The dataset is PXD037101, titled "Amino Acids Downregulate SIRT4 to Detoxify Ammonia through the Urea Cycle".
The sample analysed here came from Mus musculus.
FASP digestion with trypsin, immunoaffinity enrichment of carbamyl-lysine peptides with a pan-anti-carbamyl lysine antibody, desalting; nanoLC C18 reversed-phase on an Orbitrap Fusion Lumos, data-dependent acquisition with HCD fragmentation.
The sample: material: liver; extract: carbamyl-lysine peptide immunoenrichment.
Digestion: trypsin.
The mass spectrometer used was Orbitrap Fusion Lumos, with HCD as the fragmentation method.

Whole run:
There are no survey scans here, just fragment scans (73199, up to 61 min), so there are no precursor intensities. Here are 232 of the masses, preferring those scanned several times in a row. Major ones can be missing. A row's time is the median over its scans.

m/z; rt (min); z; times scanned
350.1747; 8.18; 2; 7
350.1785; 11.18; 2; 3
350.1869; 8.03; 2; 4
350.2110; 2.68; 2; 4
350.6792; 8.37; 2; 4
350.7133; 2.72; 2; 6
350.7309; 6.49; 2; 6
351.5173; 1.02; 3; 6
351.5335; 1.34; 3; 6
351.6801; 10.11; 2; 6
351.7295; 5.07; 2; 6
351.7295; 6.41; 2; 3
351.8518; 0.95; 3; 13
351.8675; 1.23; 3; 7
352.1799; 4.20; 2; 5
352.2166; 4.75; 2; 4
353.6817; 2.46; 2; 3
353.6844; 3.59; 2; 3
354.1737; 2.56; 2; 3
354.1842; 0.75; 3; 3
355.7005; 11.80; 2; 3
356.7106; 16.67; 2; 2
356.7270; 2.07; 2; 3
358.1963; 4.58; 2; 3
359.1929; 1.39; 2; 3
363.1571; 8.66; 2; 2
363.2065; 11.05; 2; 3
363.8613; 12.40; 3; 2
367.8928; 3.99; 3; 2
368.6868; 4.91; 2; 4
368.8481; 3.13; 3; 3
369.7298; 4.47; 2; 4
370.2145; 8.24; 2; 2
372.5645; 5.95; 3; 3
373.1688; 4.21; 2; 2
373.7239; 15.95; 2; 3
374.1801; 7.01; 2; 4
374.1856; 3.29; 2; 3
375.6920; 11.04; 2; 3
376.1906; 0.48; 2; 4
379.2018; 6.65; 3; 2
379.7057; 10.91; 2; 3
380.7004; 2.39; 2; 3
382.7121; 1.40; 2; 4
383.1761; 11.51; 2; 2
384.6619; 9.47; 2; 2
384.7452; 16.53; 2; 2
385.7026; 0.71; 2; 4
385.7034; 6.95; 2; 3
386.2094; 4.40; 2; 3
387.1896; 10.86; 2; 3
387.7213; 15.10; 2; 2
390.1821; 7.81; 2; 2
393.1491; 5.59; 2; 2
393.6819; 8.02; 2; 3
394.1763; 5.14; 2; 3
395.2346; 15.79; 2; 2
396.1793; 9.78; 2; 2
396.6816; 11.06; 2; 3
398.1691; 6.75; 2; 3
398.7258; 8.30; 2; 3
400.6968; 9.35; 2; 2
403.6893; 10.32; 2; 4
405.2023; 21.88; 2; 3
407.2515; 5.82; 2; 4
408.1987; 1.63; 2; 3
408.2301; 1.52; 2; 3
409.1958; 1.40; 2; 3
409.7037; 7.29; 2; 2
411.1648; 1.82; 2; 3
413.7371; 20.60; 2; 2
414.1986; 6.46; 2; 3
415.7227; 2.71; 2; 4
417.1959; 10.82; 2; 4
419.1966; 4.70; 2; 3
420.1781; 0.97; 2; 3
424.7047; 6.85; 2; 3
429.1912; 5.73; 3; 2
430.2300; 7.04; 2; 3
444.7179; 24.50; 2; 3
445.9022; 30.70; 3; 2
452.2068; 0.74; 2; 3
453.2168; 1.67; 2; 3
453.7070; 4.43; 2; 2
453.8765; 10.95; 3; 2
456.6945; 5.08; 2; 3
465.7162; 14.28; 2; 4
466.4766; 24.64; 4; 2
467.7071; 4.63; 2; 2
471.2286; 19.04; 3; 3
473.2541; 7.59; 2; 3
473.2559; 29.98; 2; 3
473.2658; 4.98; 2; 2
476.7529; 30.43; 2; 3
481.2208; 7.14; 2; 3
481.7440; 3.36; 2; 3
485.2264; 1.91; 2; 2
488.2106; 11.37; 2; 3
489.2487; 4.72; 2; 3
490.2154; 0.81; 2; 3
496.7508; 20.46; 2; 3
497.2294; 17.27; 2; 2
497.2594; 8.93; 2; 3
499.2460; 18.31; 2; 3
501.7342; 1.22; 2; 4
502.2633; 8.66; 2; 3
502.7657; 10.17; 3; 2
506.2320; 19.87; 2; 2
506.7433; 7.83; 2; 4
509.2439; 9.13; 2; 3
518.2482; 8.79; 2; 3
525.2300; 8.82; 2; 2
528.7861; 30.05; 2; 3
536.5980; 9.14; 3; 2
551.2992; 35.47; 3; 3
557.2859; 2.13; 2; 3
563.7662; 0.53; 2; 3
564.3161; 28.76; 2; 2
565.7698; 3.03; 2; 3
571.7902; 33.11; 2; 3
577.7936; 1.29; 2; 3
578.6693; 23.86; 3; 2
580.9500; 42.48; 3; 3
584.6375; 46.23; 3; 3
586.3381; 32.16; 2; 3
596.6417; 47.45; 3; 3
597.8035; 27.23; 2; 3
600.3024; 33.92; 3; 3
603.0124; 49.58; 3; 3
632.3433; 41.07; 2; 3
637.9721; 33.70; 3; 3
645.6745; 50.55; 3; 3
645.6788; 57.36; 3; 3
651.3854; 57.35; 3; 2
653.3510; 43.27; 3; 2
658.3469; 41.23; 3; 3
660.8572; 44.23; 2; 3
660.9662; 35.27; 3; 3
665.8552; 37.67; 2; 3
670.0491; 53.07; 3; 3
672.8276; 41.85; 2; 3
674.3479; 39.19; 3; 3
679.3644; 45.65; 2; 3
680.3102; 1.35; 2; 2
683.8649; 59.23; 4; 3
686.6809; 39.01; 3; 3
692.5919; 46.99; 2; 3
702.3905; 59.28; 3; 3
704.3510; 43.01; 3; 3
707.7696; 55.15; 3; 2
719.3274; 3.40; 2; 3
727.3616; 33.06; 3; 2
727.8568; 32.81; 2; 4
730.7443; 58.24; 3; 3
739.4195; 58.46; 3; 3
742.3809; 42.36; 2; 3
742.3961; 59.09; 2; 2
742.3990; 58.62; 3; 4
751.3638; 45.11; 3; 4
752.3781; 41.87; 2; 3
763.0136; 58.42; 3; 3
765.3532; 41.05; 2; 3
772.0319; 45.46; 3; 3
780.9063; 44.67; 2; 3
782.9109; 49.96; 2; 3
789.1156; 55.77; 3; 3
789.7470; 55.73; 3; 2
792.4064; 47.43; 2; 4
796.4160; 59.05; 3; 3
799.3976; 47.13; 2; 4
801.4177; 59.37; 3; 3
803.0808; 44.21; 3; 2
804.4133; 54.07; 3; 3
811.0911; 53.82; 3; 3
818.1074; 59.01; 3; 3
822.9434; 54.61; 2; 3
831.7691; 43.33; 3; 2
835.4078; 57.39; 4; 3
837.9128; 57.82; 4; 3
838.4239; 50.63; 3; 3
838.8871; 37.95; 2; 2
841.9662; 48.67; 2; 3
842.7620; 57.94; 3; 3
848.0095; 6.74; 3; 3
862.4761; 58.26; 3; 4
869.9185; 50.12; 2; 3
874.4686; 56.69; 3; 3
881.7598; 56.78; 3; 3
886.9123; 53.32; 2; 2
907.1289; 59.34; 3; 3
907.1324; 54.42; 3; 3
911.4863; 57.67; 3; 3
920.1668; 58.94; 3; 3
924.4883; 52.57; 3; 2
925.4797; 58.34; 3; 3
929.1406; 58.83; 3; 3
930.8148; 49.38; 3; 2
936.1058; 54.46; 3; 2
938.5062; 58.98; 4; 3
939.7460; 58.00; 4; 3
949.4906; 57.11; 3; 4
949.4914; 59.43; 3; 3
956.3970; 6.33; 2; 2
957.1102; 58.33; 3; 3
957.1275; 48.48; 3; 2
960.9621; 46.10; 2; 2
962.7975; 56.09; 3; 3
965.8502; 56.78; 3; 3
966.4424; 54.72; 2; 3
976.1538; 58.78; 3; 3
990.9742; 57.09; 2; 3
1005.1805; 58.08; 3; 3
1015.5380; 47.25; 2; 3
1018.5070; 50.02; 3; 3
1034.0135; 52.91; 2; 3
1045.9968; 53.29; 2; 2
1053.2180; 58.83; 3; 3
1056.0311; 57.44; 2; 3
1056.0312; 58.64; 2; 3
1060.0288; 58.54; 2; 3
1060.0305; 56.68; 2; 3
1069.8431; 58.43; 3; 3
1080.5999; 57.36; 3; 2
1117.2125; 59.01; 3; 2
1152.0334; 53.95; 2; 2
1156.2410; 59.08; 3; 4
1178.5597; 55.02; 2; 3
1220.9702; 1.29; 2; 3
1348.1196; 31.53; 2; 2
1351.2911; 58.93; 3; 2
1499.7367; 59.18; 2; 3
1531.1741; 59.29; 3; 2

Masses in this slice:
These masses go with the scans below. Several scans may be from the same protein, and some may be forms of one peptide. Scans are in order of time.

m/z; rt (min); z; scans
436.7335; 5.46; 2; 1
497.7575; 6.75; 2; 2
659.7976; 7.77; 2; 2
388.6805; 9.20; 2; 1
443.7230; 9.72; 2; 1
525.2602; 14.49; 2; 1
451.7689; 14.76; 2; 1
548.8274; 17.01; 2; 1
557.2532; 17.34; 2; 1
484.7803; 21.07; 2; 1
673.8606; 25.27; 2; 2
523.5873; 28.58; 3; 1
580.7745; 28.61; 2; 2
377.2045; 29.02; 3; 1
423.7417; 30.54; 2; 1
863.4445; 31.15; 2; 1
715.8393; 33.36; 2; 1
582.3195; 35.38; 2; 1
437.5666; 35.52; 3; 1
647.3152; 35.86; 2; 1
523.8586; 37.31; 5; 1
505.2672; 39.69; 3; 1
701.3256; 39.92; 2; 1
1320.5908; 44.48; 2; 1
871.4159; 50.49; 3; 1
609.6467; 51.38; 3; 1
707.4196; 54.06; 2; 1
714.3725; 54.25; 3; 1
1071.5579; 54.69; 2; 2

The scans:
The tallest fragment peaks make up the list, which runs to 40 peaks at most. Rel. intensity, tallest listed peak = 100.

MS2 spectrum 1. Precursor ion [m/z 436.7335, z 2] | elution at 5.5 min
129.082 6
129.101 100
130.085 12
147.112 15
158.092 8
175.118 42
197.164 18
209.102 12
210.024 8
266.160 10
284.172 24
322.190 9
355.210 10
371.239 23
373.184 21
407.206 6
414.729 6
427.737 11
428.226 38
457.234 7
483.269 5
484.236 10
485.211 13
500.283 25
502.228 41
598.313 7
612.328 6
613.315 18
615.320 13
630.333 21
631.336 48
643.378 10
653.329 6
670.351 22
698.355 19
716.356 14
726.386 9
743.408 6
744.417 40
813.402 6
Fragment annotation: 175.118 [y1 +R] | 371.239 [y3 +PV] | 500.283 [y4 +E] | 615.320 [y5 +D] | 716.356 [y6 +T] | 373.184 [b3 +RTD] | 502.228 [b4 +E] | 698.355 [b6 +PV] | 158.092 [y1-NH3] | 670.351 [a6] | 428.226 [p-NH3(2+)]
Putative IDs:
- RTDEPVR - firm
From: LLGL scribble cell polarity complex component 2 (Llgl2, Q3TJ91)

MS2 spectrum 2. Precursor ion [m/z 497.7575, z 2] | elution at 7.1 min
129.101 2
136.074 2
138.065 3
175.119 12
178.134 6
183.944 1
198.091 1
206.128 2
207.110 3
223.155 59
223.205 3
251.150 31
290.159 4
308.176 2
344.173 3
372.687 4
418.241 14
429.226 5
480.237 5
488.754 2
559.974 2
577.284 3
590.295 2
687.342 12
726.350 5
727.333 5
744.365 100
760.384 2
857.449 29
Fragment annotation: 175.119 [y1 +R] | 418.241 [y3 +KD] | 590.295 [y5 +GD] | 687.342 [y6 +P] | 344.173 [y6(2+)] | 744.365 [y7 +G] | 372.687 [y7(2+)] | 857.449 [y8 +I] | 429.226 [y8(2+)] | 251.150 [b2 +HI] | 308.176 [b3 +G] | 726.350 [y7-H2O] | 727.333 [y7-NH3] | 290.159 [b3-H2O] | 223.155 [a2] | 488.754 [p-H2O(2+)]
Putative IDs:
- HIGPGDKDR - firm
From: Glycine dehydrogenase (decarboxylating), mitochondrial (Gldc, Q91W43)

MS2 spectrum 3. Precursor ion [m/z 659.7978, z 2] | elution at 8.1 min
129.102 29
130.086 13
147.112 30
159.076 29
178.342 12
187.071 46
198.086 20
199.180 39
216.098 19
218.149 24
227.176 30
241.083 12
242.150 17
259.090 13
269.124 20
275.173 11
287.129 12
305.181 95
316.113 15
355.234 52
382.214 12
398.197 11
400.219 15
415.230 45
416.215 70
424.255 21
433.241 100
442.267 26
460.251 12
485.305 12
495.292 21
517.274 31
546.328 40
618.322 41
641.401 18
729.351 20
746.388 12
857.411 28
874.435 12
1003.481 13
Fragment annotation: 147.112 [y1 +K] | 275.173 [y2 +Q] | 460.251 [y4 +GQ] | 517.274 [y5 +G] | 618.322 [y6 +T] | 746.388 [y7 +Q] | 874.435 [y8 +Q] | 1003.481 [y9 +E] | 187.071 [b2 +GE] | 316.113 [b3 +E] | 129.102 [y1-H2O] | 130.086 [y1-NH3] | 729.351 [y7-NH3] | 857.411 [y8-NH3] | 159.076 [a2] | 198.086 [int(TGG-H2O)] | 216.098 [int(TGG)]
Putative IDs:
- GEEEQQTGGQQK - firm
From: Haloacid dehalogenase-like hydrolase domain-containing 5 (Hdhd5, Q91WM2)

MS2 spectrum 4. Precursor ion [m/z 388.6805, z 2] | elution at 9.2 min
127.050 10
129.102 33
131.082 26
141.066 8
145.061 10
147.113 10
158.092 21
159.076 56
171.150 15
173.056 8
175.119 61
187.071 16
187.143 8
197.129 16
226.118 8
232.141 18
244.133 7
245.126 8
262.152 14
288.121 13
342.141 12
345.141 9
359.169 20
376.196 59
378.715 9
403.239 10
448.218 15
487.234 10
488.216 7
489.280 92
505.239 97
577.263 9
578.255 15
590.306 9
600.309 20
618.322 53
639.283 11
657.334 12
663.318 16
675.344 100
Fragment annotation: 175.119 [y1 +R] | 232.141 [y2 +G] | 448.218 [y4 +SE] | 505.239 [y5 +G] | 173.056 [b2 +DG] | 158.092 [y1-NH3] | 488.216 [y5-NH3] | 145.061 [a2] | 244.133 [a3]
Putative IDs:
- DGVGSEGR - fair
From: Collagen, type VI, alpha 3 (Col6a3, J3QQ16), if the peptide is right

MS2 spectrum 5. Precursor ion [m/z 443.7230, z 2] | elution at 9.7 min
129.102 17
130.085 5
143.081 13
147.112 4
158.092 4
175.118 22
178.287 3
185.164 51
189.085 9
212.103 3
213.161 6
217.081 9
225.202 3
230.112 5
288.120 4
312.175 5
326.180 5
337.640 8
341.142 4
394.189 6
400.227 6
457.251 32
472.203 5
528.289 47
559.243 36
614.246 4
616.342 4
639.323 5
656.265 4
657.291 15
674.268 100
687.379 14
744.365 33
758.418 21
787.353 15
Fragment annotation: 175.118 [y1 +R] | 400.227 [y4 +GPA] | 457.251 [y5 +G] | 528.289 [y6 +A] | 744.365 [y8 +SE] | 143.081 [b2 +AA] | 230.112 [b3 +S] | 158.092 [y1-NH3] | 326.180 [y3-NH3] | 639.323 [y7-H2O] | 212.103 [b3-H2O] | 341.142 [b4-H2O] | 288.120 [int(ASE)]
Putative IDs:
- AASEAGGPAR - firm
From: Insulin receptor substrate 1 (Irs1, P35569)

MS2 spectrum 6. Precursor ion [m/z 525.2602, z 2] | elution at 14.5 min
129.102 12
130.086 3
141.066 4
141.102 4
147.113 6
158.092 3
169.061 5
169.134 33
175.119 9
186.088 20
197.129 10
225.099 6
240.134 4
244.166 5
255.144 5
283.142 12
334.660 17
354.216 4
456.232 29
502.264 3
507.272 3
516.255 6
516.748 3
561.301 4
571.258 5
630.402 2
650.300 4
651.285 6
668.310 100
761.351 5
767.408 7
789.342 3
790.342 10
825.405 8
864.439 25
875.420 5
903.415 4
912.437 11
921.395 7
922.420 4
Fragment annotation: 175.119 [y1 +R] | 456.232 [y4 +GHS] | 571.258 [y5 +D] | 668.310 [y6 +P] | 334.660 [y6(2+)] | 864.439 [y8 +PV] | 186.088 [b2 +AN] | 283.142 [b3 +P] | 650.300 [y6-H2O] | 651.285 [y6-NH3] | 169.061 [b2-NH3] | 158.092 [a2] | 255.144 [a3] | 516.255 [p-H2O(2+)] | 516.748 [p-NH3(2+)] | 169.134 [int(PV-CO)] | 197.129 [int(PV)] | 225.099 [int(HS)]
Putative IDs:
- ANPVPDGHSR - firm
From: Endothelin-converting enzyme 1 (Ece1, Q4PZA2)

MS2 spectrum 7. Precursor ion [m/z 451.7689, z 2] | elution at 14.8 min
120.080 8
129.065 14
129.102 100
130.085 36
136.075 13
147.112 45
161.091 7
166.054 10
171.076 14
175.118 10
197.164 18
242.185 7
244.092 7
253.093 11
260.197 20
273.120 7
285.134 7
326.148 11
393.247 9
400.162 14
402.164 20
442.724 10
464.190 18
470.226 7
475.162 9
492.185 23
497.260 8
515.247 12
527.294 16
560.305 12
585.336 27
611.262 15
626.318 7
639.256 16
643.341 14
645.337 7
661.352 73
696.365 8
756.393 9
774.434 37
Fragment annotation: 147.112 [y1 +K] | 260.197 [y2 +L] | 560.305 [y5 +GNE] | 661.352 [y6 +T] | 774.434 [y7 +I] | 242.185 [b2 +KI] | 643.341 [b6] | 129.102 [y1-H2O] | 130.085 [y1-NH3] | 626.318 [b6-NH3] | 273.120 [int(TGN)] | 402.164 [int(TGNE)]
Putative IDs:
- KITGNELK - firm
From: Haloacid dehalogenase-like hydrolase domain-containing 5 (Hdhd5, Q91WM2)

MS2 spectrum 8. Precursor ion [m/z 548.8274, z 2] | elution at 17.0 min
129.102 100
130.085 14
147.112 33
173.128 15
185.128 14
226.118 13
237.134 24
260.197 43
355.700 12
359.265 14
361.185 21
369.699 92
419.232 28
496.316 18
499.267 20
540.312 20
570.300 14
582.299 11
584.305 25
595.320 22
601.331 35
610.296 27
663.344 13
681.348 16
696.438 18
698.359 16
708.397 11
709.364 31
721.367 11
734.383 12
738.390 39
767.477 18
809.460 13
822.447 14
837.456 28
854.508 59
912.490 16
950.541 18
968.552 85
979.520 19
Fragment annotation: 147.112 [y1 +K] | 260.197 [y2 +L] | 359.265 [y3 +V] | 696.438 [y6 +SLH] | 767.477 [y7 +A] | 854.508 [y8 +S] | 968.552 [y9 +N] | 601.331 [b6] | 738.390 [b7 +H] | 369.699 [b7(2+)] | 837.456 [b8 +V] | 419.232 [b8(2+)] | 950.541 [b9 +L] | 129.102 [y1-H2O] | 130.085 [y1-NH3] | 226.118 [b2-NH3] | 584.305 [b6-NH3] | 721.367 [b7-NH3] | 361.185 [b7-NH3(2+)] | 809.460 [a8] | 540.312 [p-NH3(2+)] | 237.134 [int(HV)]
Putative IDs:
- KNSASLHVLK - firm
From: Solute carrier organic anion transporter family member 1B2 (Slco1b2, Q9JJL3)

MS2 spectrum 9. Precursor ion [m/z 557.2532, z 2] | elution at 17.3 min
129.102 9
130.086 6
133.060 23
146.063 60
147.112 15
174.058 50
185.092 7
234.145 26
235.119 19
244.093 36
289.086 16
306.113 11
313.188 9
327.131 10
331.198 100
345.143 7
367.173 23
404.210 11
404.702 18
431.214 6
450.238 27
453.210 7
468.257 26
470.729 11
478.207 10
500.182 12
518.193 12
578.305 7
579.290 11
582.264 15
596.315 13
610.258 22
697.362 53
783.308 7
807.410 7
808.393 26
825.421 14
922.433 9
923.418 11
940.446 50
Fragment annotation: 147.112 [y1 +K] | 234.145 [y2 +S] | 331.198 [y3 +P] | 468.257 [y4 +H] | 596.315 [y5 +Q] | 697.362 [y6 +T] | 825.421 [y7 +Q] | 940.446 [y8 +D] | 470.729 [y8(2+)] | 174.058 [b1 +[Acetyl]-M] | 289.086 [b2 +D] | 518.193 [b4 +QT] | 783.308 [b6 +QH] | 129.102 [y1-H2O] | 130.086 [y1-NH3] | 313.188 [y3-H2O] | 578.305 [y5-H2O] | 579.290 [y5-NH3] | 807.410 [y7-H2O] | 808.393 [y7-NH3] | 404.210 [y7-H2O(2+)] | 404.702 [y7-NH3(2+)] | 922.433 [y8-H2O] | 923.418 [y8-NH3] | 500.182 [b4-H2O] | 146.063 [a1] | 185.092 [int(PS)] | 235.119 [int(HP)] | 244.093 [int(DQ)] | 327.131 [int(DQT-H2O)] | 345.143 [int(DQT)] | 367.173 [int(TQH)]
Putative IDs:
- [Acetyl]-MDQTQHPSK - firm
From: Solute carrier organic anion transporter family member 1B2 (Slco1b2, Q9JJL3)

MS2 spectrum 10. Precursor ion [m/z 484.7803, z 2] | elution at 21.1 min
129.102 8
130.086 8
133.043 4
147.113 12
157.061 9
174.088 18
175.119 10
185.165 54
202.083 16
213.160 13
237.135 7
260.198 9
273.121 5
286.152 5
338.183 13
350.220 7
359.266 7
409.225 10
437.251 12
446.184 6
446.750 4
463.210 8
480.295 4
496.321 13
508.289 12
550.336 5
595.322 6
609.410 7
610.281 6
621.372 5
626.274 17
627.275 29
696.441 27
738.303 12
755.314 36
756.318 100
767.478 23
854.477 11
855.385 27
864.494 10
Relative to scan 8, the neutral mass is about 128.09 Da lighter. Shared peaks include scan 8's y1, y2, y3, y6 and y7.
Fragment annotation: 147.113 [y1 +K] | 260.198 [y2 +L] | 359.266 [y3 +V] | 496.321 [y4 +H] | 609.410 [y5 +L] | 696.441 [y6 +S] | 767.478 [y7 +A] | 202.083 [b2 +NS] | 273.121 [b3 +A] | 129.102 [y1-H2O] | 130.086 [y1-NH3] | 174.088 [a2] | 338.183 [int(SLH)] | 350.220 [int(LHV)] | 437.251 [int(SLHV)]
Putative IDs:
- NSASLHVLK - firm
From: Solute carrier organic anion transporter family member 1B2 (Slco1b2, Q9JJL3)

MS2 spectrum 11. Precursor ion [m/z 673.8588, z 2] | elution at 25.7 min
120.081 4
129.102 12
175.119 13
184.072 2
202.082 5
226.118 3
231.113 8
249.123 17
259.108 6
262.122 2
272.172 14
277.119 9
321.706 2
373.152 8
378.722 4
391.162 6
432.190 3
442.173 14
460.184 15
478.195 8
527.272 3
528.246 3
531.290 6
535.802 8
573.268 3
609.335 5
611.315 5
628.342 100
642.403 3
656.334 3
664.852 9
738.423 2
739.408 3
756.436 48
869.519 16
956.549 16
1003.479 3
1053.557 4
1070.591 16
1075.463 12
Fragment annotation: 175.119 [y1 +R] | 531.290 [y5] | 628.342 [y6 +P] | 756.436 [y7 +K] | 378.722 [y7(2+)] | 869.519 [y8 +I] | 956.549 [y9 +S] | 1070.591 [y10 +N] | 535.802 [y10(2+)] | 609.335 [y11(2+) +F] | 277.119 [b2 +EF] | 391.162 [b3 +N] | 478.195 [b4 +S] | 611.315 [y6-NH3] | 738.423 [y7-H2O] | 739.408 [y7-NH3] | 1053.557 [y10-NH3] | 259.108 [b2-H2O] | 373.152 [b3-H2O] | 460.184 [b4-H2O] | 573.268 [b5-H2O] | 249.123 [a2] | 664.852 [p-H2O(2+)] | 184.072 [int(NS-H2O)] | 202.082 [int(NS)] | 226.118 [int(PGA)] | 120.081 [F immonium]
Putative IDs:
- EFNSIKPGAVER - firm
From: APOBEC1 complementation factor (A1cf, Q5YD48)

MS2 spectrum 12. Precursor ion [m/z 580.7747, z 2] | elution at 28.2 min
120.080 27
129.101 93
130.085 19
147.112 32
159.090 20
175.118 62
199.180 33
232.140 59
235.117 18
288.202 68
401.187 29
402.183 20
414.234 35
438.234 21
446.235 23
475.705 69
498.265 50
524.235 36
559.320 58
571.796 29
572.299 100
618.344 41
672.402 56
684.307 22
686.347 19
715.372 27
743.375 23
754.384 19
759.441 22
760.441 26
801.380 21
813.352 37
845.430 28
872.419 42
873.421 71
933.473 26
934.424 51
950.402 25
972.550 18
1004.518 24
Fragment annotation: 147.112 [y1 +K] | 438.234 [y4 +FSG] | 684.307 [y6 +MD] | 813.352 [y7 +E] | 950.402 [y8 +H] | 475.705 [y8(2+)] | 524.235 [y9(2+) +P] | 129.101 [y1-H2O] | 130.085 [y1-NH3] | 120.080 [F immonium]
Putative IDs:
- LPHEMDFSGK - firm
From: Glycine dehydrogenase (decarboxylating), mitochondrial (Gldc, Q91W43)

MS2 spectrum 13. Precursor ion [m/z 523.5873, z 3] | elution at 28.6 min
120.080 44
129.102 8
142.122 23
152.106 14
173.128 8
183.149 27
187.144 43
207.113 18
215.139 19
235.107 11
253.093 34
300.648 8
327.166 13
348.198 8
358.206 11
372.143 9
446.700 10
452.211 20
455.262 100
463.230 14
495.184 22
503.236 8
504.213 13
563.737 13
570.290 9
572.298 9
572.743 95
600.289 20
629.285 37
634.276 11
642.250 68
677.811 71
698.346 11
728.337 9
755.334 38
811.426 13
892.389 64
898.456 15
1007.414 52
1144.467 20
Fragment annotation: 495.184 [y3 +C[Carbamidomethyl]C[Carbamidomethyl]R] | 642.250 [y4 +F] | 755.334 [y5 +I] | 892.389 [y6 +H] | 446.700 [y6(2+)] | 1007.414 [y7 +D] | 504.213 [y7(2+)] | 572.743 [y8(2+) +H] | 629.285 [y9(2+) +I] | 677.811 [y10(2+) +P] | 452.211 [y10(3+)] | 728.337 [y11(2+) +T] | 215.139 [b2 +LT] | 563.737 [y8-H2O(2+)] | 187.144 [a2] | 253.093 [int(HD)] | 463.230 [int(PIHD)] | 503.236 [int(IHDH)] | 600.289 [int(PIHDH)] | 120.080 [F immonium]
Putative IDs:
- LTPIHDHIFC[Carbamidomethyl]C[Carbamidomethyl]R - firm
From: Proteasome subunit beta type-6 (Psmb6, Q60692)

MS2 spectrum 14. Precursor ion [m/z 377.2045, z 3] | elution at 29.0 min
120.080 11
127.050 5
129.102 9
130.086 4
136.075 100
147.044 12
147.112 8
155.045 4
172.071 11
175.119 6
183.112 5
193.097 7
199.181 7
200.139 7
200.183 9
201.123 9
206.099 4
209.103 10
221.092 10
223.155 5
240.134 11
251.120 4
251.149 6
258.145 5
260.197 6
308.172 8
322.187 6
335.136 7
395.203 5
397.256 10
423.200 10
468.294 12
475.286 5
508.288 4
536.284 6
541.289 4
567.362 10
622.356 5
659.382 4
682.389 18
Fragment annotation: 147.112 [y1 +K] | 260.197 [y2 +L] | 397.256 [y3 +H] | 468.294 [y4 +A] | 567.362 [y5 +V] | 682.389 [y6 +D] | 221.092 [b2 +YG] | 335.136 [b3 +N] | 129.102 [y1-H2O] | 130.086 [y1-NH3] | 193.097 [a2] | 172.071 [int(GN)] | 209.103 [int(AH)] | 223.155 [int(HL-CO)] | 251.149 [int(HL)] | 308.172 [int(VAH)] | 322.187 [int(AHL)] | 423.200 [int(DVAH)] | 136.075 [Y immonium]
Putative IDs:
- YGNIDVAHLK - firm
From: Glycine dehydrogenase (decarboxylating), mitochondrial (Gldc, Q91W43)

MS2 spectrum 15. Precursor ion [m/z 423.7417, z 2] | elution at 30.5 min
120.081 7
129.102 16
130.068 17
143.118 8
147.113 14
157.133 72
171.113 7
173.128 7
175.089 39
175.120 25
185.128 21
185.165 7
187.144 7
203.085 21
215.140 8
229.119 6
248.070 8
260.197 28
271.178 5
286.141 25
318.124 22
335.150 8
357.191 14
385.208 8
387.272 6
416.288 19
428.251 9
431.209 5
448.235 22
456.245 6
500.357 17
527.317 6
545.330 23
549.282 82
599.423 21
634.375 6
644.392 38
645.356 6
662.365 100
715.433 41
Fragment annotation: 147.113 [y1 +K] | 260.197 [y2 +L] | 416.288 [y4 +GV] | 545.330 [y5 +E] | 644.392 [y6 +V] | 715.433 [y7 +A] | 203.085 [b2 +MA] | 129.102 [y1-H2O] | 527.317 [y5-H2O] | 175.089 [a2] | 286.141 [int(VEG)] | 385.208 [int(VEGV)]
Putative IDs:
- MAVEGVLK - firm
From: von Willebrand factor A domain-containing protein 8 (Vwa8, Q8CC88)

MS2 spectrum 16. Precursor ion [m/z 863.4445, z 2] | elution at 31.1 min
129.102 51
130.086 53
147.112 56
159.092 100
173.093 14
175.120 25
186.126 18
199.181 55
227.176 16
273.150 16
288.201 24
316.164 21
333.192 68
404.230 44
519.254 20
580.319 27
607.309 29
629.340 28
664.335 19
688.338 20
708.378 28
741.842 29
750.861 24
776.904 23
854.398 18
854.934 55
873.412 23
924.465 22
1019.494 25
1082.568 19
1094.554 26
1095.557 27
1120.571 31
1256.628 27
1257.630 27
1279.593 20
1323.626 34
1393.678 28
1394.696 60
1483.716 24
Fragment annotation: 147.112 [y1 +K] | 333.192 [y2 +W] | 404.230 [y3 +A] | 519.254 [y4 +D] | 1256.628 [y10] | 227.176 [b2 +LL] | 607.309 [b5 +QDH] | 708.378 [b6 +T] | 1094.554 [b9 +KEE] | 1393.678 [b12 +LDA] | 129.102 [y1-H2O] | 130.086 [y1-NH3] | 316.164 [y2-NH3] | 873.412 [y7-NH3] | 741.842 [y12-NH3(2+)] | 688.338 [b12-H2O(2+)] | 199.181 [a2] | 854.934 [p-NH3(2+)] | 159.092 [W immonium] | 1095.557 [b9 M+1] | 1257.630 [y10 M+1]
Putative IDs:
- LLQDHTKEELDAWK - firm
From: von Willebrand factor A domain-containing protein 8 (Vwa8, Q8CC88)

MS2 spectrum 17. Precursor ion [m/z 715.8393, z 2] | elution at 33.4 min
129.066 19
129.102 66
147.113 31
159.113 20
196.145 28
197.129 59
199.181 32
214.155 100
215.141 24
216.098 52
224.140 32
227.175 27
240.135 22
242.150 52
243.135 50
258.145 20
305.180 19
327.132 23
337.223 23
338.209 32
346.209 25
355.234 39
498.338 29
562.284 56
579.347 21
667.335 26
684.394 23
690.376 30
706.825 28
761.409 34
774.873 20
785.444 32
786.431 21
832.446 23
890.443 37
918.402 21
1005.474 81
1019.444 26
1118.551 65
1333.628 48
Fragment annotation: 147.113 [y1 +K] | 305.180 [y3 +TG] | 918.402 [y8] | 1019.444 [y9 +T] | 129.102 [y1-H2O] | 706.825 [p-H2O(2+)]
Putative IDs:
- QPSVTSMTMYTGK - good
From: von Willebrand factor A domain-containing protein 8 (Vwa8, Q8CC88)

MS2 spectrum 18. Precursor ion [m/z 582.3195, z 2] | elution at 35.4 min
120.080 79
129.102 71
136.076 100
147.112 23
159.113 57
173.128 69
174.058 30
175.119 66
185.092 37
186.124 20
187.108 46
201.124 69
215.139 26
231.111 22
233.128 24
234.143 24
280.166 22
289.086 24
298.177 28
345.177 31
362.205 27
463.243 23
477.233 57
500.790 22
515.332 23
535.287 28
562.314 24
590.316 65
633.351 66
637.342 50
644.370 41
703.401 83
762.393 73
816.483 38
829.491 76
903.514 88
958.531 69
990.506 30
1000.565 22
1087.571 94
Fragment annotation: 147.112 [y1 +K] | 234.143 [y2 +S] | 362.205 [y3 +Q] | 477.233 [y4 +D] | 590.316 [y5 +I] | 703.401 [y6 +I] | 816.483 [y7 +I] | 903.514 [y8 +S] | 1000.565 [y9 +P] | 500.790 [y9(2+)] | 129.102 [y1-H2O] | 345.177 [y3-NH3] | 233.128 [a2] | 280.166 [int(PSI-H2O)] | 298.177 [int(PSI)] | 136.076 [Y immonium]
Putative IDs:
- YPSIIIDQSK - firm
From: UDP-glucuronosyltransferase 2A3 (Ugt2a3, Q8BWQ1)
Likely also present: GDVSISVEEGKENLLR, 3+, precursor 582.31. Ions: 175.119 [y1] | 515.332 [y4] | 644.370 [y5] | 829.491 [y7] | 958.531 [y8] | 1087.571 [y9]

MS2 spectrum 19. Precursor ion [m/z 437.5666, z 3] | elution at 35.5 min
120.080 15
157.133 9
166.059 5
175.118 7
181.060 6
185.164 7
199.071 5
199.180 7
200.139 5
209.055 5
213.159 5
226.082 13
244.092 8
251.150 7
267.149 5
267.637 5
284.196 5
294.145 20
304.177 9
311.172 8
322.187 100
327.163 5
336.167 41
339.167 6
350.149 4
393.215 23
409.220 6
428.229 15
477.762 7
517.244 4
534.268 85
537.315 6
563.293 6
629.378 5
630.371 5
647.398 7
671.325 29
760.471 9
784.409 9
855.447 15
Fragment annotation: 175.118 [y1 +R] | 322.187 [y2 +F] | 534.268 [y4 +PD] | 267.637 [y4(2+)] | 671.325 [y5 +H] | 336.167 [y5(2+)] | 784.409 [y6 +I] | 855.447 [y7 +A] | 428.229 [y7(2+)] | 477.762 [y8(2+) +V] | 244.092 [b2 +EN] | 304.177 [y2-H2O] | 517.244 [y4-NH3] | 327.163 [y5-H2O(2+)] | 226.082 [b2-H2O] | 339.167 [b3-H2O] | 185.164 [int(LV-CO)] | 213.159 [int(LV)] | 251.150 [int(IH)] | 284.196 [int(LVA)] | 350.149 [int(HPD)] | 120.080 [F immonium]
Putative IDs:
- ENLVAIHPDFR - firm
From: von Willebrand factor A domain-containing protein 8 (Vwa8, Q8CC88)

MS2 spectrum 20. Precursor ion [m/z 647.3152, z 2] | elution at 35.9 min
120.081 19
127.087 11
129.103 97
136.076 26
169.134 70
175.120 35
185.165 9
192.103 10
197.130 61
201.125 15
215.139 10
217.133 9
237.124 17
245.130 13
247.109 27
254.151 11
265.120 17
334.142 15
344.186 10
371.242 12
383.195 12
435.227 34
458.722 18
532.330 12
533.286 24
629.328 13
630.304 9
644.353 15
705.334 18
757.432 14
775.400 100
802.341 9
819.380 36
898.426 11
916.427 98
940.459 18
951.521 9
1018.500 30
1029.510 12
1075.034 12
Fragment annotation: 175.120 [y1 +R] | 533.286 [y4 +TAW] | 705.334 [y6 +GD] | 819.380 [y7 +N] | 916.427 [y8 +P] | 458.722 [y8(2+)] | 1029.510 [y9 +L] | 265.120 [b2 +YT] | 630.304 [y5-H2O] | 898.426 [y8-H2O] | 247.109 [b2-H2O] | 237.124 [a2] | 136.076 [Y immonium]
Putative IDs:
- YTLPNGDTAWR - firm
From: von Willebrand factor A domain-containing protein 8 (Vwa8, Q8CC88)

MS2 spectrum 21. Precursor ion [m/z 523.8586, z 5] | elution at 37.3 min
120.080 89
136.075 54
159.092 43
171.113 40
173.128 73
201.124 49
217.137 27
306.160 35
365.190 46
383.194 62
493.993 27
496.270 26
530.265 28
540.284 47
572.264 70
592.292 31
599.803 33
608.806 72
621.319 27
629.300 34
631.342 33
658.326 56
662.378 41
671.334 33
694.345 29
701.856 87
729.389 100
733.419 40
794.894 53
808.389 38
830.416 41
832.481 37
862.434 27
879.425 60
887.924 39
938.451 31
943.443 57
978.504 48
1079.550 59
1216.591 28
Fragment annotation: 306.160 [y2 +MR] | 572.264 [y4 +HE] | 671.334 [y5 +V] | 808.389 [y6 +H] | 879.425 [y7 +A] | 978.504 [y8 +V] | 1079.550 [y9 +T] | 540.284 [y9(2+)] | 1216.591 [y10 +H] | 608.806 [y10(2+)] | 701.856 [y12(2+) +SV] | 794.894 [y13(2+) +W] | 530.265 [y13(3+)] | 830.416 [y14(2+) +A] | 887.924 [y15(2+) +D] | 592.292 [y15(3+)] | 938.451 [y16(2+) +T] | 599.803 [y10-H2O(2+)] | 383.194 [b4-H2O] | 496.270 [b5-H2O] | 171.113 [int(VA)] | 173.128 [int(LS-CO)] | 201.124 [int(LS)] | 159.092 [W immonium]
Putative IDs:
- EALSIEPTDAWSVHTVAHVHEMR - firm
From: Tetratricopeptide repeat protein 38 (Ttc38, A3KMP2)

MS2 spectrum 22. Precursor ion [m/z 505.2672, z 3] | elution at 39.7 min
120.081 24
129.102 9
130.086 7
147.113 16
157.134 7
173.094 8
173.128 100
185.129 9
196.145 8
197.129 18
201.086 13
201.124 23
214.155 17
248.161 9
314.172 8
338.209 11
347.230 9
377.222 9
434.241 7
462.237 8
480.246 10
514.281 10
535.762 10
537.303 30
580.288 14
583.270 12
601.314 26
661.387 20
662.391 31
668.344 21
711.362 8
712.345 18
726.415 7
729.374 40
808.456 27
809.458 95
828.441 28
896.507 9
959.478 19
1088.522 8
Fragment annotation: 147.113 [y1 +K] | 377.222 [y3 +MV] | 514.281 [y4 +H] | 601.314 [y5 +S] | 729.374 [y6 +Q] | 828.441 [y7 +V] | 959.478 [y8 +M] | 480.246 [y8(2+)] | 1088.522 [y9 +E] | 580.288 [y10(2+) +A] | 129.102 [y1-H2O] | 130.086 [y1-NH3] | 711.362 [y6-H2O] | 712.345 [y6-NH3] | 535.762 [y9-H2O(2+)] | 338.209 [b3-NH3] | 537.303 [b5-H2O] | 668.344 [b6-H2O] | 214.155 [a2] | 314.172 [int(LAE)]
Putative IDs:
- QLLAEMVQSHMVK - firm
From: von Willebrand factor A domain-containing protein 8 (Vwa8, Q8CC88)

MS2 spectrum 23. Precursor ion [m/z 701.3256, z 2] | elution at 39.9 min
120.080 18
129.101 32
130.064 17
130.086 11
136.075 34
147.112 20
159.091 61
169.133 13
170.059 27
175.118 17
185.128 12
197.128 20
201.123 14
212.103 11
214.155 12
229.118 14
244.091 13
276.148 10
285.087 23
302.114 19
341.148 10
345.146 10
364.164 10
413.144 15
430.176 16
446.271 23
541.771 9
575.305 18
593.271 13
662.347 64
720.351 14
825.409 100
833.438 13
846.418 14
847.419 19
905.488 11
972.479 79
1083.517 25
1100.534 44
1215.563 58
Fragment annotation: 175.118 [y1 +R] | 446.271 [y4 +TLG] | 662.347 [y6 +SE] | 825.409 [y7 +Y] | 972.479 [y8 +F] | 1100.534 [y9 +Q] | 1215.563 [y10 +D] | 302.114 [b2 +WD] | 430.176 [b3 +Q] | 1083.517 [y9-NH3] | 541.771 [y9-H2O(2+)] | 413.144 [b3-NH3] | 244.091 [int(DQ)] | 120.080 [F immonium] | 136.075 [Y immonium] | 159.091 [W immonium]
Putative IDs:
- WDQFYSETLGR - firm
From: UDP-glucuronosyltransferase 2A3 (Ugt2a3, Q8BWQ1)

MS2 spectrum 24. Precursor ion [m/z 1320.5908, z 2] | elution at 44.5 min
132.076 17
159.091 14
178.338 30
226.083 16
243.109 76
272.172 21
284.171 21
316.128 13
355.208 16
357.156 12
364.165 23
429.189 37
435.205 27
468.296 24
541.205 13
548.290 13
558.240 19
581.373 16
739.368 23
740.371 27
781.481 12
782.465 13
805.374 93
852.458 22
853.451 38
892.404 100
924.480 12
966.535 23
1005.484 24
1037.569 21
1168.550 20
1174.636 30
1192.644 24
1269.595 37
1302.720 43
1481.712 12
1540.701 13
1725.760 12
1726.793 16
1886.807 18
Fragment annotation: 364.165 [y3 +GC[Carbamidomethyl]K] | 435.205 [y4 +A] | 548.290 [y5 +L] | 805.374 [y7 +PC[Carbamidomethyl]] | 892.404 [y8 +S] | 1005.484 [y9 +I] | 1168.550 [y10 +Y] | 1269.595 [y11 +T] | 1540.701 [y14 +N[Deamidated]GV] | 1726.793 [y16 +GE] | 1886.807 [y17 +C[Carbamidomethyl]] | 243.109 [b2 +NQ] | 429.189 [b3 +W] | 558.240 [b4 +E] | 226.083 [b2-NH3] | 541.205 [b4-NH3] | 316.128 [int(WE)] | 159.091 [W immonium]
Putative IDs:
- NQWEPVC[Carbamidomethyl]GEN[Deamidated]GVTYISPC[Carbamidomethyl]LAGC[Carbamidomethyl]K - good
From: Solute carrier organic anion transporter family member 1B2 (Slco1b2, Q9JJL3)

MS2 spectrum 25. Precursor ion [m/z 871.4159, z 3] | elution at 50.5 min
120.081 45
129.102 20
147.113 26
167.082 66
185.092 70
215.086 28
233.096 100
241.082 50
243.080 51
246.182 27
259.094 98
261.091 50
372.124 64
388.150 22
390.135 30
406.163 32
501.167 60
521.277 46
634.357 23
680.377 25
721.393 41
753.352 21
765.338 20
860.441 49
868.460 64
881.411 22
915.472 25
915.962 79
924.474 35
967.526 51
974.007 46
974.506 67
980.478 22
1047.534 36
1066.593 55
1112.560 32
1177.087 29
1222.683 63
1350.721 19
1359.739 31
Fragment annotation: 147.113 [y1 +K] | 246.182 [y2 +V] | 521.277 [y5 +GSM] | 634.357 [y6 +L] | 721.393 [y7 +S] | 868.460 [y8 +F] | 967.526 [y9 +V] | 1066.593 [y10 +V] | 1222.683 [y12 +GV] | 1359.739 [y13 +H] | 680.377 [y13(2+)] | 860.441 [y17(2+)] | 924.474 [y18(2+) +Q] | 974.007 [y19(2+) +V] | 1047.534 [y20(2+) +F] | 261.091 [b2 +EM] | 390.135 [b3 +E] | 129.102 [y1-H2O] | 915.472 [y18-H2O(2+)] | 915.962 [y18-NH3(2+)] | 243.080 [b2-H2O] | 372.124 [b3-H2O] | 501.167 [b4-H2O] | 233.096 [a2] | 241.082 [int(EE-H2O)] | 259.094 [int(EE)] | 388.150 [int(EEF-H2O)] | 406.163 [int(EEF)] | 120.081 [F immonium] | 974.506 [y19(2+) M+1]
Putative IDs:
- EMEEFVQSSGEHGVVVFSLGSMVK - firm
From: UDP-glucuronosyltransferase 2A3 (Ugt2a3, Q8BWQ1)

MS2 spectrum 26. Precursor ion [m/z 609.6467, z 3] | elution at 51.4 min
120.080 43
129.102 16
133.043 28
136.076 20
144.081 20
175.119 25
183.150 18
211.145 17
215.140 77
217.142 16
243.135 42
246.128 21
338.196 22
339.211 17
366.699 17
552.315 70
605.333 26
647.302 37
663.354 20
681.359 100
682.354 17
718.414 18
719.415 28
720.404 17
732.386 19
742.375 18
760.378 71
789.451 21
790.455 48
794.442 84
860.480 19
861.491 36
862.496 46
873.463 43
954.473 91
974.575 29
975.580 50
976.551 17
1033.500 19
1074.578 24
Fragment annotation: 175.119 [y1 +R] | 552.315 [y4 +TIY] | 681.359 [y5 +E] | 794.442 [y6 +L] | 954.473 [y7 +C[Carbamidomethyl]] | 760.378 [b7] | 873.463 [b8 +L] | 1033.500 [b9 +C[Carbamidomethyl]] | 663.354 [y5-H2O] | 742.375 [b7-H2O] | 732.386 [a7] | 215.140 [int(TI)] | 243.135 [int(LE)] | 120.080 [F immonium] | 133.043 [C(cam) immonium] | 136.076 [Y immonium]
Putative IDs:
- FGHGTFLLC[Carbamidomethyl]LETIYR - firm
From: Haloacid dehalogenase-like hydrolase domain-containing 5 (Hdhd5, Q91WM2)

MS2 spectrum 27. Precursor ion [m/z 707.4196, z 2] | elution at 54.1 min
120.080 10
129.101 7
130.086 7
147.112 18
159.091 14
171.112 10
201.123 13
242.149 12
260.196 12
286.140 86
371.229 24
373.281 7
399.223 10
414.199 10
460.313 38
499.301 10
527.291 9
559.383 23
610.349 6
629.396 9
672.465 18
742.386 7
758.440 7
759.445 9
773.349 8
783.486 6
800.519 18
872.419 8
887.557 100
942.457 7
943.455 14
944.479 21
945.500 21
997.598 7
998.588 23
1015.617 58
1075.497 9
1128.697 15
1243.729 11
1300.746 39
Fragment annotation: 147.112 [y1 +K] | 260.196 [y2 +L] | 373.281 [y3 +L] | 460.313 [y4 +S] | 559.383 [y5 +V] | 672.465 [y6 +I] | 800.519 [y7 +Q] | 887.557 [y8 +S] | 1015.617 [y9 +Q] | 1128.697 [y10 +L] | 1243.729 [y11 +D] | 1300.746 [y12 +G] | 171.112 [b2 +IG] | 286.140 [b3 +D] | 399.223 [b4 +L] | 129.101 [y1-H2O] | 130.086 [y1-NH3] | 997.598 [y9-H2O] | 998.588 [y9-NH3] | 499.301 [y9-H2O(2+)] | 371.229 [a4] | 201.123 [int(SL)] | 242.149 [int(LQ)] | 414.199 [int(GDLQ)]
Putative IDs:
- IGDLQSQIVSLLK - firm
From: Collagen, type VI, alpha 3 (Col6a3, J3QQ16)

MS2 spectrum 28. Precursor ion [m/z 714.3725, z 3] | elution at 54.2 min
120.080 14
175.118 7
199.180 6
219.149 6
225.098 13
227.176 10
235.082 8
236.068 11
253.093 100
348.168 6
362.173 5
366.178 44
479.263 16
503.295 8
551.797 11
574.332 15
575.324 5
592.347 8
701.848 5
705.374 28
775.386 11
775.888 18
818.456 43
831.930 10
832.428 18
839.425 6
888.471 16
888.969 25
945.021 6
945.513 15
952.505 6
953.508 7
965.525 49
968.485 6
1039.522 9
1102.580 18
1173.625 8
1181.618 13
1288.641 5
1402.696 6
Fragment annotation: 175.118 [y1 +R] | 503.295 [y5] | 574.332 [y6 +A] | 705.374 [y7 +M] | 818.456 [y8 +L] | 965.525 [y9 +F] | 1102.580 [y10 +H] | 551.797 [y10(2+)] | 1173.625 [y11 +A] | 1288.641 [y12 +D] | 1402.696 [y13 +N] | 701.848 [y13(2+)] | 775.386 [y14(2+) +F] | 831.930 [y15(2+) +L] | 888.471 [y16(2+) +L] | 945.021 [y17(2+) +I] | 253.093 [b2 +DH] | 366.178 [b3 +I] | 479.263 [b4 +L] | 592.347 [b5 +L] | 968.485 [b8 +FND] | 1039.522 [b9 +A] | 235.082 [b2-H2O] | 348.168 [b3-H2O] | 775.888 [b13-NH3(2+)] | 225.098 [a2] | 199.180 [int(IL-CO)] | 227.176 [int(IL)] | 120.080 [F immonium] | 832.428 [y15(2+) M+1] | 888.969 [y16(2+) M+1]
Putative IDs:
- DHILLFNDAHFLMASLGAR - firm
From: Tetratricopeptide repeat protein 38 (Ttc38, A3KMP2)

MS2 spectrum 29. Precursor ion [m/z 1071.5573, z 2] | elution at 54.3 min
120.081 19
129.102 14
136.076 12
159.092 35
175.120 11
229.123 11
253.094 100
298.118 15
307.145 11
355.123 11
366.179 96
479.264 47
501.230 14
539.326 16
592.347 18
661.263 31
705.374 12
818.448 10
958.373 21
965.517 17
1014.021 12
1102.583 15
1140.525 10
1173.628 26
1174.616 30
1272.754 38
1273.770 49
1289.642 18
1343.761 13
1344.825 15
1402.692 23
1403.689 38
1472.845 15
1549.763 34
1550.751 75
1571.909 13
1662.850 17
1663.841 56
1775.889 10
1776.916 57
Fragment annotation: 175.120 [y1 +R] | 705.374 [y7] | 1102.583 [y10 +HFL] | 1173.628 [y11 +A] | 1402.692 [y13 +ND] | 1549.763 [y14 +F] | 1662.850 [y15 +L] | 253.094 [b2 +DH] | 366.179 [b3 +I] | 479.264 [b4 +L] | 592.347 [b5 +L] | 1550.751 [b13-NH3] | 120.081 [F immonium] | 1403.689 [y13 M+1] | 1663.841 [y15 M+1]
Putative IDs:
- DHILLFNDAHFLMASLGAR selected as M+1 - good
- DHILLFN[Deamidated]DAHFLMASLGAR - speculative
Deamidation and a 13C precursor both add about 1 Da.
From: Tetratricopeptide repeat protein 38 (Ttc38, A3KMP2)

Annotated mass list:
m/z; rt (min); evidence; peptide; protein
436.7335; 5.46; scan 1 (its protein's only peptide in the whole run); RTDEPVR; Llgl2 (rests on one peptide)
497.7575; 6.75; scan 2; HIGPGDKDR; Gldc
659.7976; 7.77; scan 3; GEEEQQTGGQQK; Hdhd5
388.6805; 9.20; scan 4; DGVGSEGR (uncertain); Col6a3, if the peptide is right
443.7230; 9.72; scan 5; AASEAGGPAR; Irs1
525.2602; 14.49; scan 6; ANPVPDGHSR; Ece1
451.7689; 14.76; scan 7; KITGNELK; Hdhd5
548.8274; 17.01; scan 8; KNSASLHVLK; Slco1b2
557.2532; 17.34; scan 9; [Acetyl]-MDQTQHPSK; Slco1b2
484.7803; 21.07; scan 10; NSASLHVLK; Slco1b2
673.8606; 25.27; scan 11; EFNSIKPGAVER; A1cf
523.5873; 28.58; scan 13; LTPIHDHIFC[Carbamidomethyl]C[Carbamidomethyl]R; Psmb6
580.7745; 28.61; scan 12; LPHEMDFSGK; Gldc
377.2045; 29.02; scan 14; YGNIDVAHLK; Gldc
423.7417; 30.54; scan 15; MAVEGVLK; Vwa8
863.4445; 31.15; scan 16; LLQDHTKEELDAWK; Vwa8
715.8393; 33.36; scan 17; QPSVTSMTMYTGK; Vwa8
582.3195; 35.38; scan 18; YPSIIIDQSK; Ugt2a3
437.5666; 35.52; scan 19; ENLVAIHPDFR; Vwa8
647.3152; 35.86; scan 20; YTLPNGDTAWR; Vwa8
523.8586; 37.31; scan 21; EALSIEPTDAWSVHTVAHVHEMR; Ttc38
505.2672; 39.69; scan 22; QLLAEMVQSHMVK; Vwa8
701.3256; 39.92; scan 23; WDQFYSETLGR; Ugt2a3
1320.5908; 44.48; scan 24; NQWEPVC[Carbamidomethyl]GEN[Deamidated]GVTYISPC[Carbamidomethyl]LAGC[Carbamidomethyl]K; Slco1b2
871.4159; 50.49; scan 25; EMEEFVQSSGEHGVVVFSLGSMVK; Ugt2a3
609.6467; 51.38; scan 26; FGHGTFLLC[Carbamidomethyl]LETIYR; Hdhd5
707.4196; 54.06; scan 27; IGDLQSQIVSLLK; Col6a3
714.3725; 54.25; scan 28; DHILLFNDAHFLMASLGAR; Ttc38
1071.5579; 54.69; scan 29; DHILLFNDAHFLMASLGAR selected as M+1; Ttc38

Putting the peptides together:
- Scans 2, 12 and 14: 3 peptides of Glycine dehydrogenase (decarboxylating), mitochondrial (Gldc, Q91W43). These scans cover residues 72-80, 253-262 and 678-687 of its 1025 residues.
- Scans 3, 7 and 26: 3 peptides of Haloacid dehalogenase-like hydrolase domain-containing 5 (Hdhd5, Q91WM2). These scans cover residues 249-271 and 334-345 of its 419 residues.
- Scans 8, 9, 10 and 24: 4 peptides of Solute carrier organic anion transporter family member 1B2 (Slco1b2, Q9JJL3). These scans cover residues 1-9, 286-295 and 463-485 of its 689 residues.
- Scans 15, 16, 17, 19, 20 and 22: 6 peptides of von Willebrand factor A domain-containing protein 8 (Vwa8, Q8CC88). These scans cover residues 214-227, 352-359, 428-440, 486-496, 887-897 and 1392-1404 of its 1905 residues.
- Scans 18, 23 and 25: 3 peptides of UDP-glucuronosyltransferase 2A3 (Ugt2a3, Q8BWQ1). These scans cover residues 58-67, 232-242 and 291-314 of its 534 residues.
- Scans 21, 28 and 29: 2 peptides of Tetratricopeptide repeat protein 38 (Ttc38, A3KMP2). These scans cover residues 201-223 and 322-340 of its 465 residues.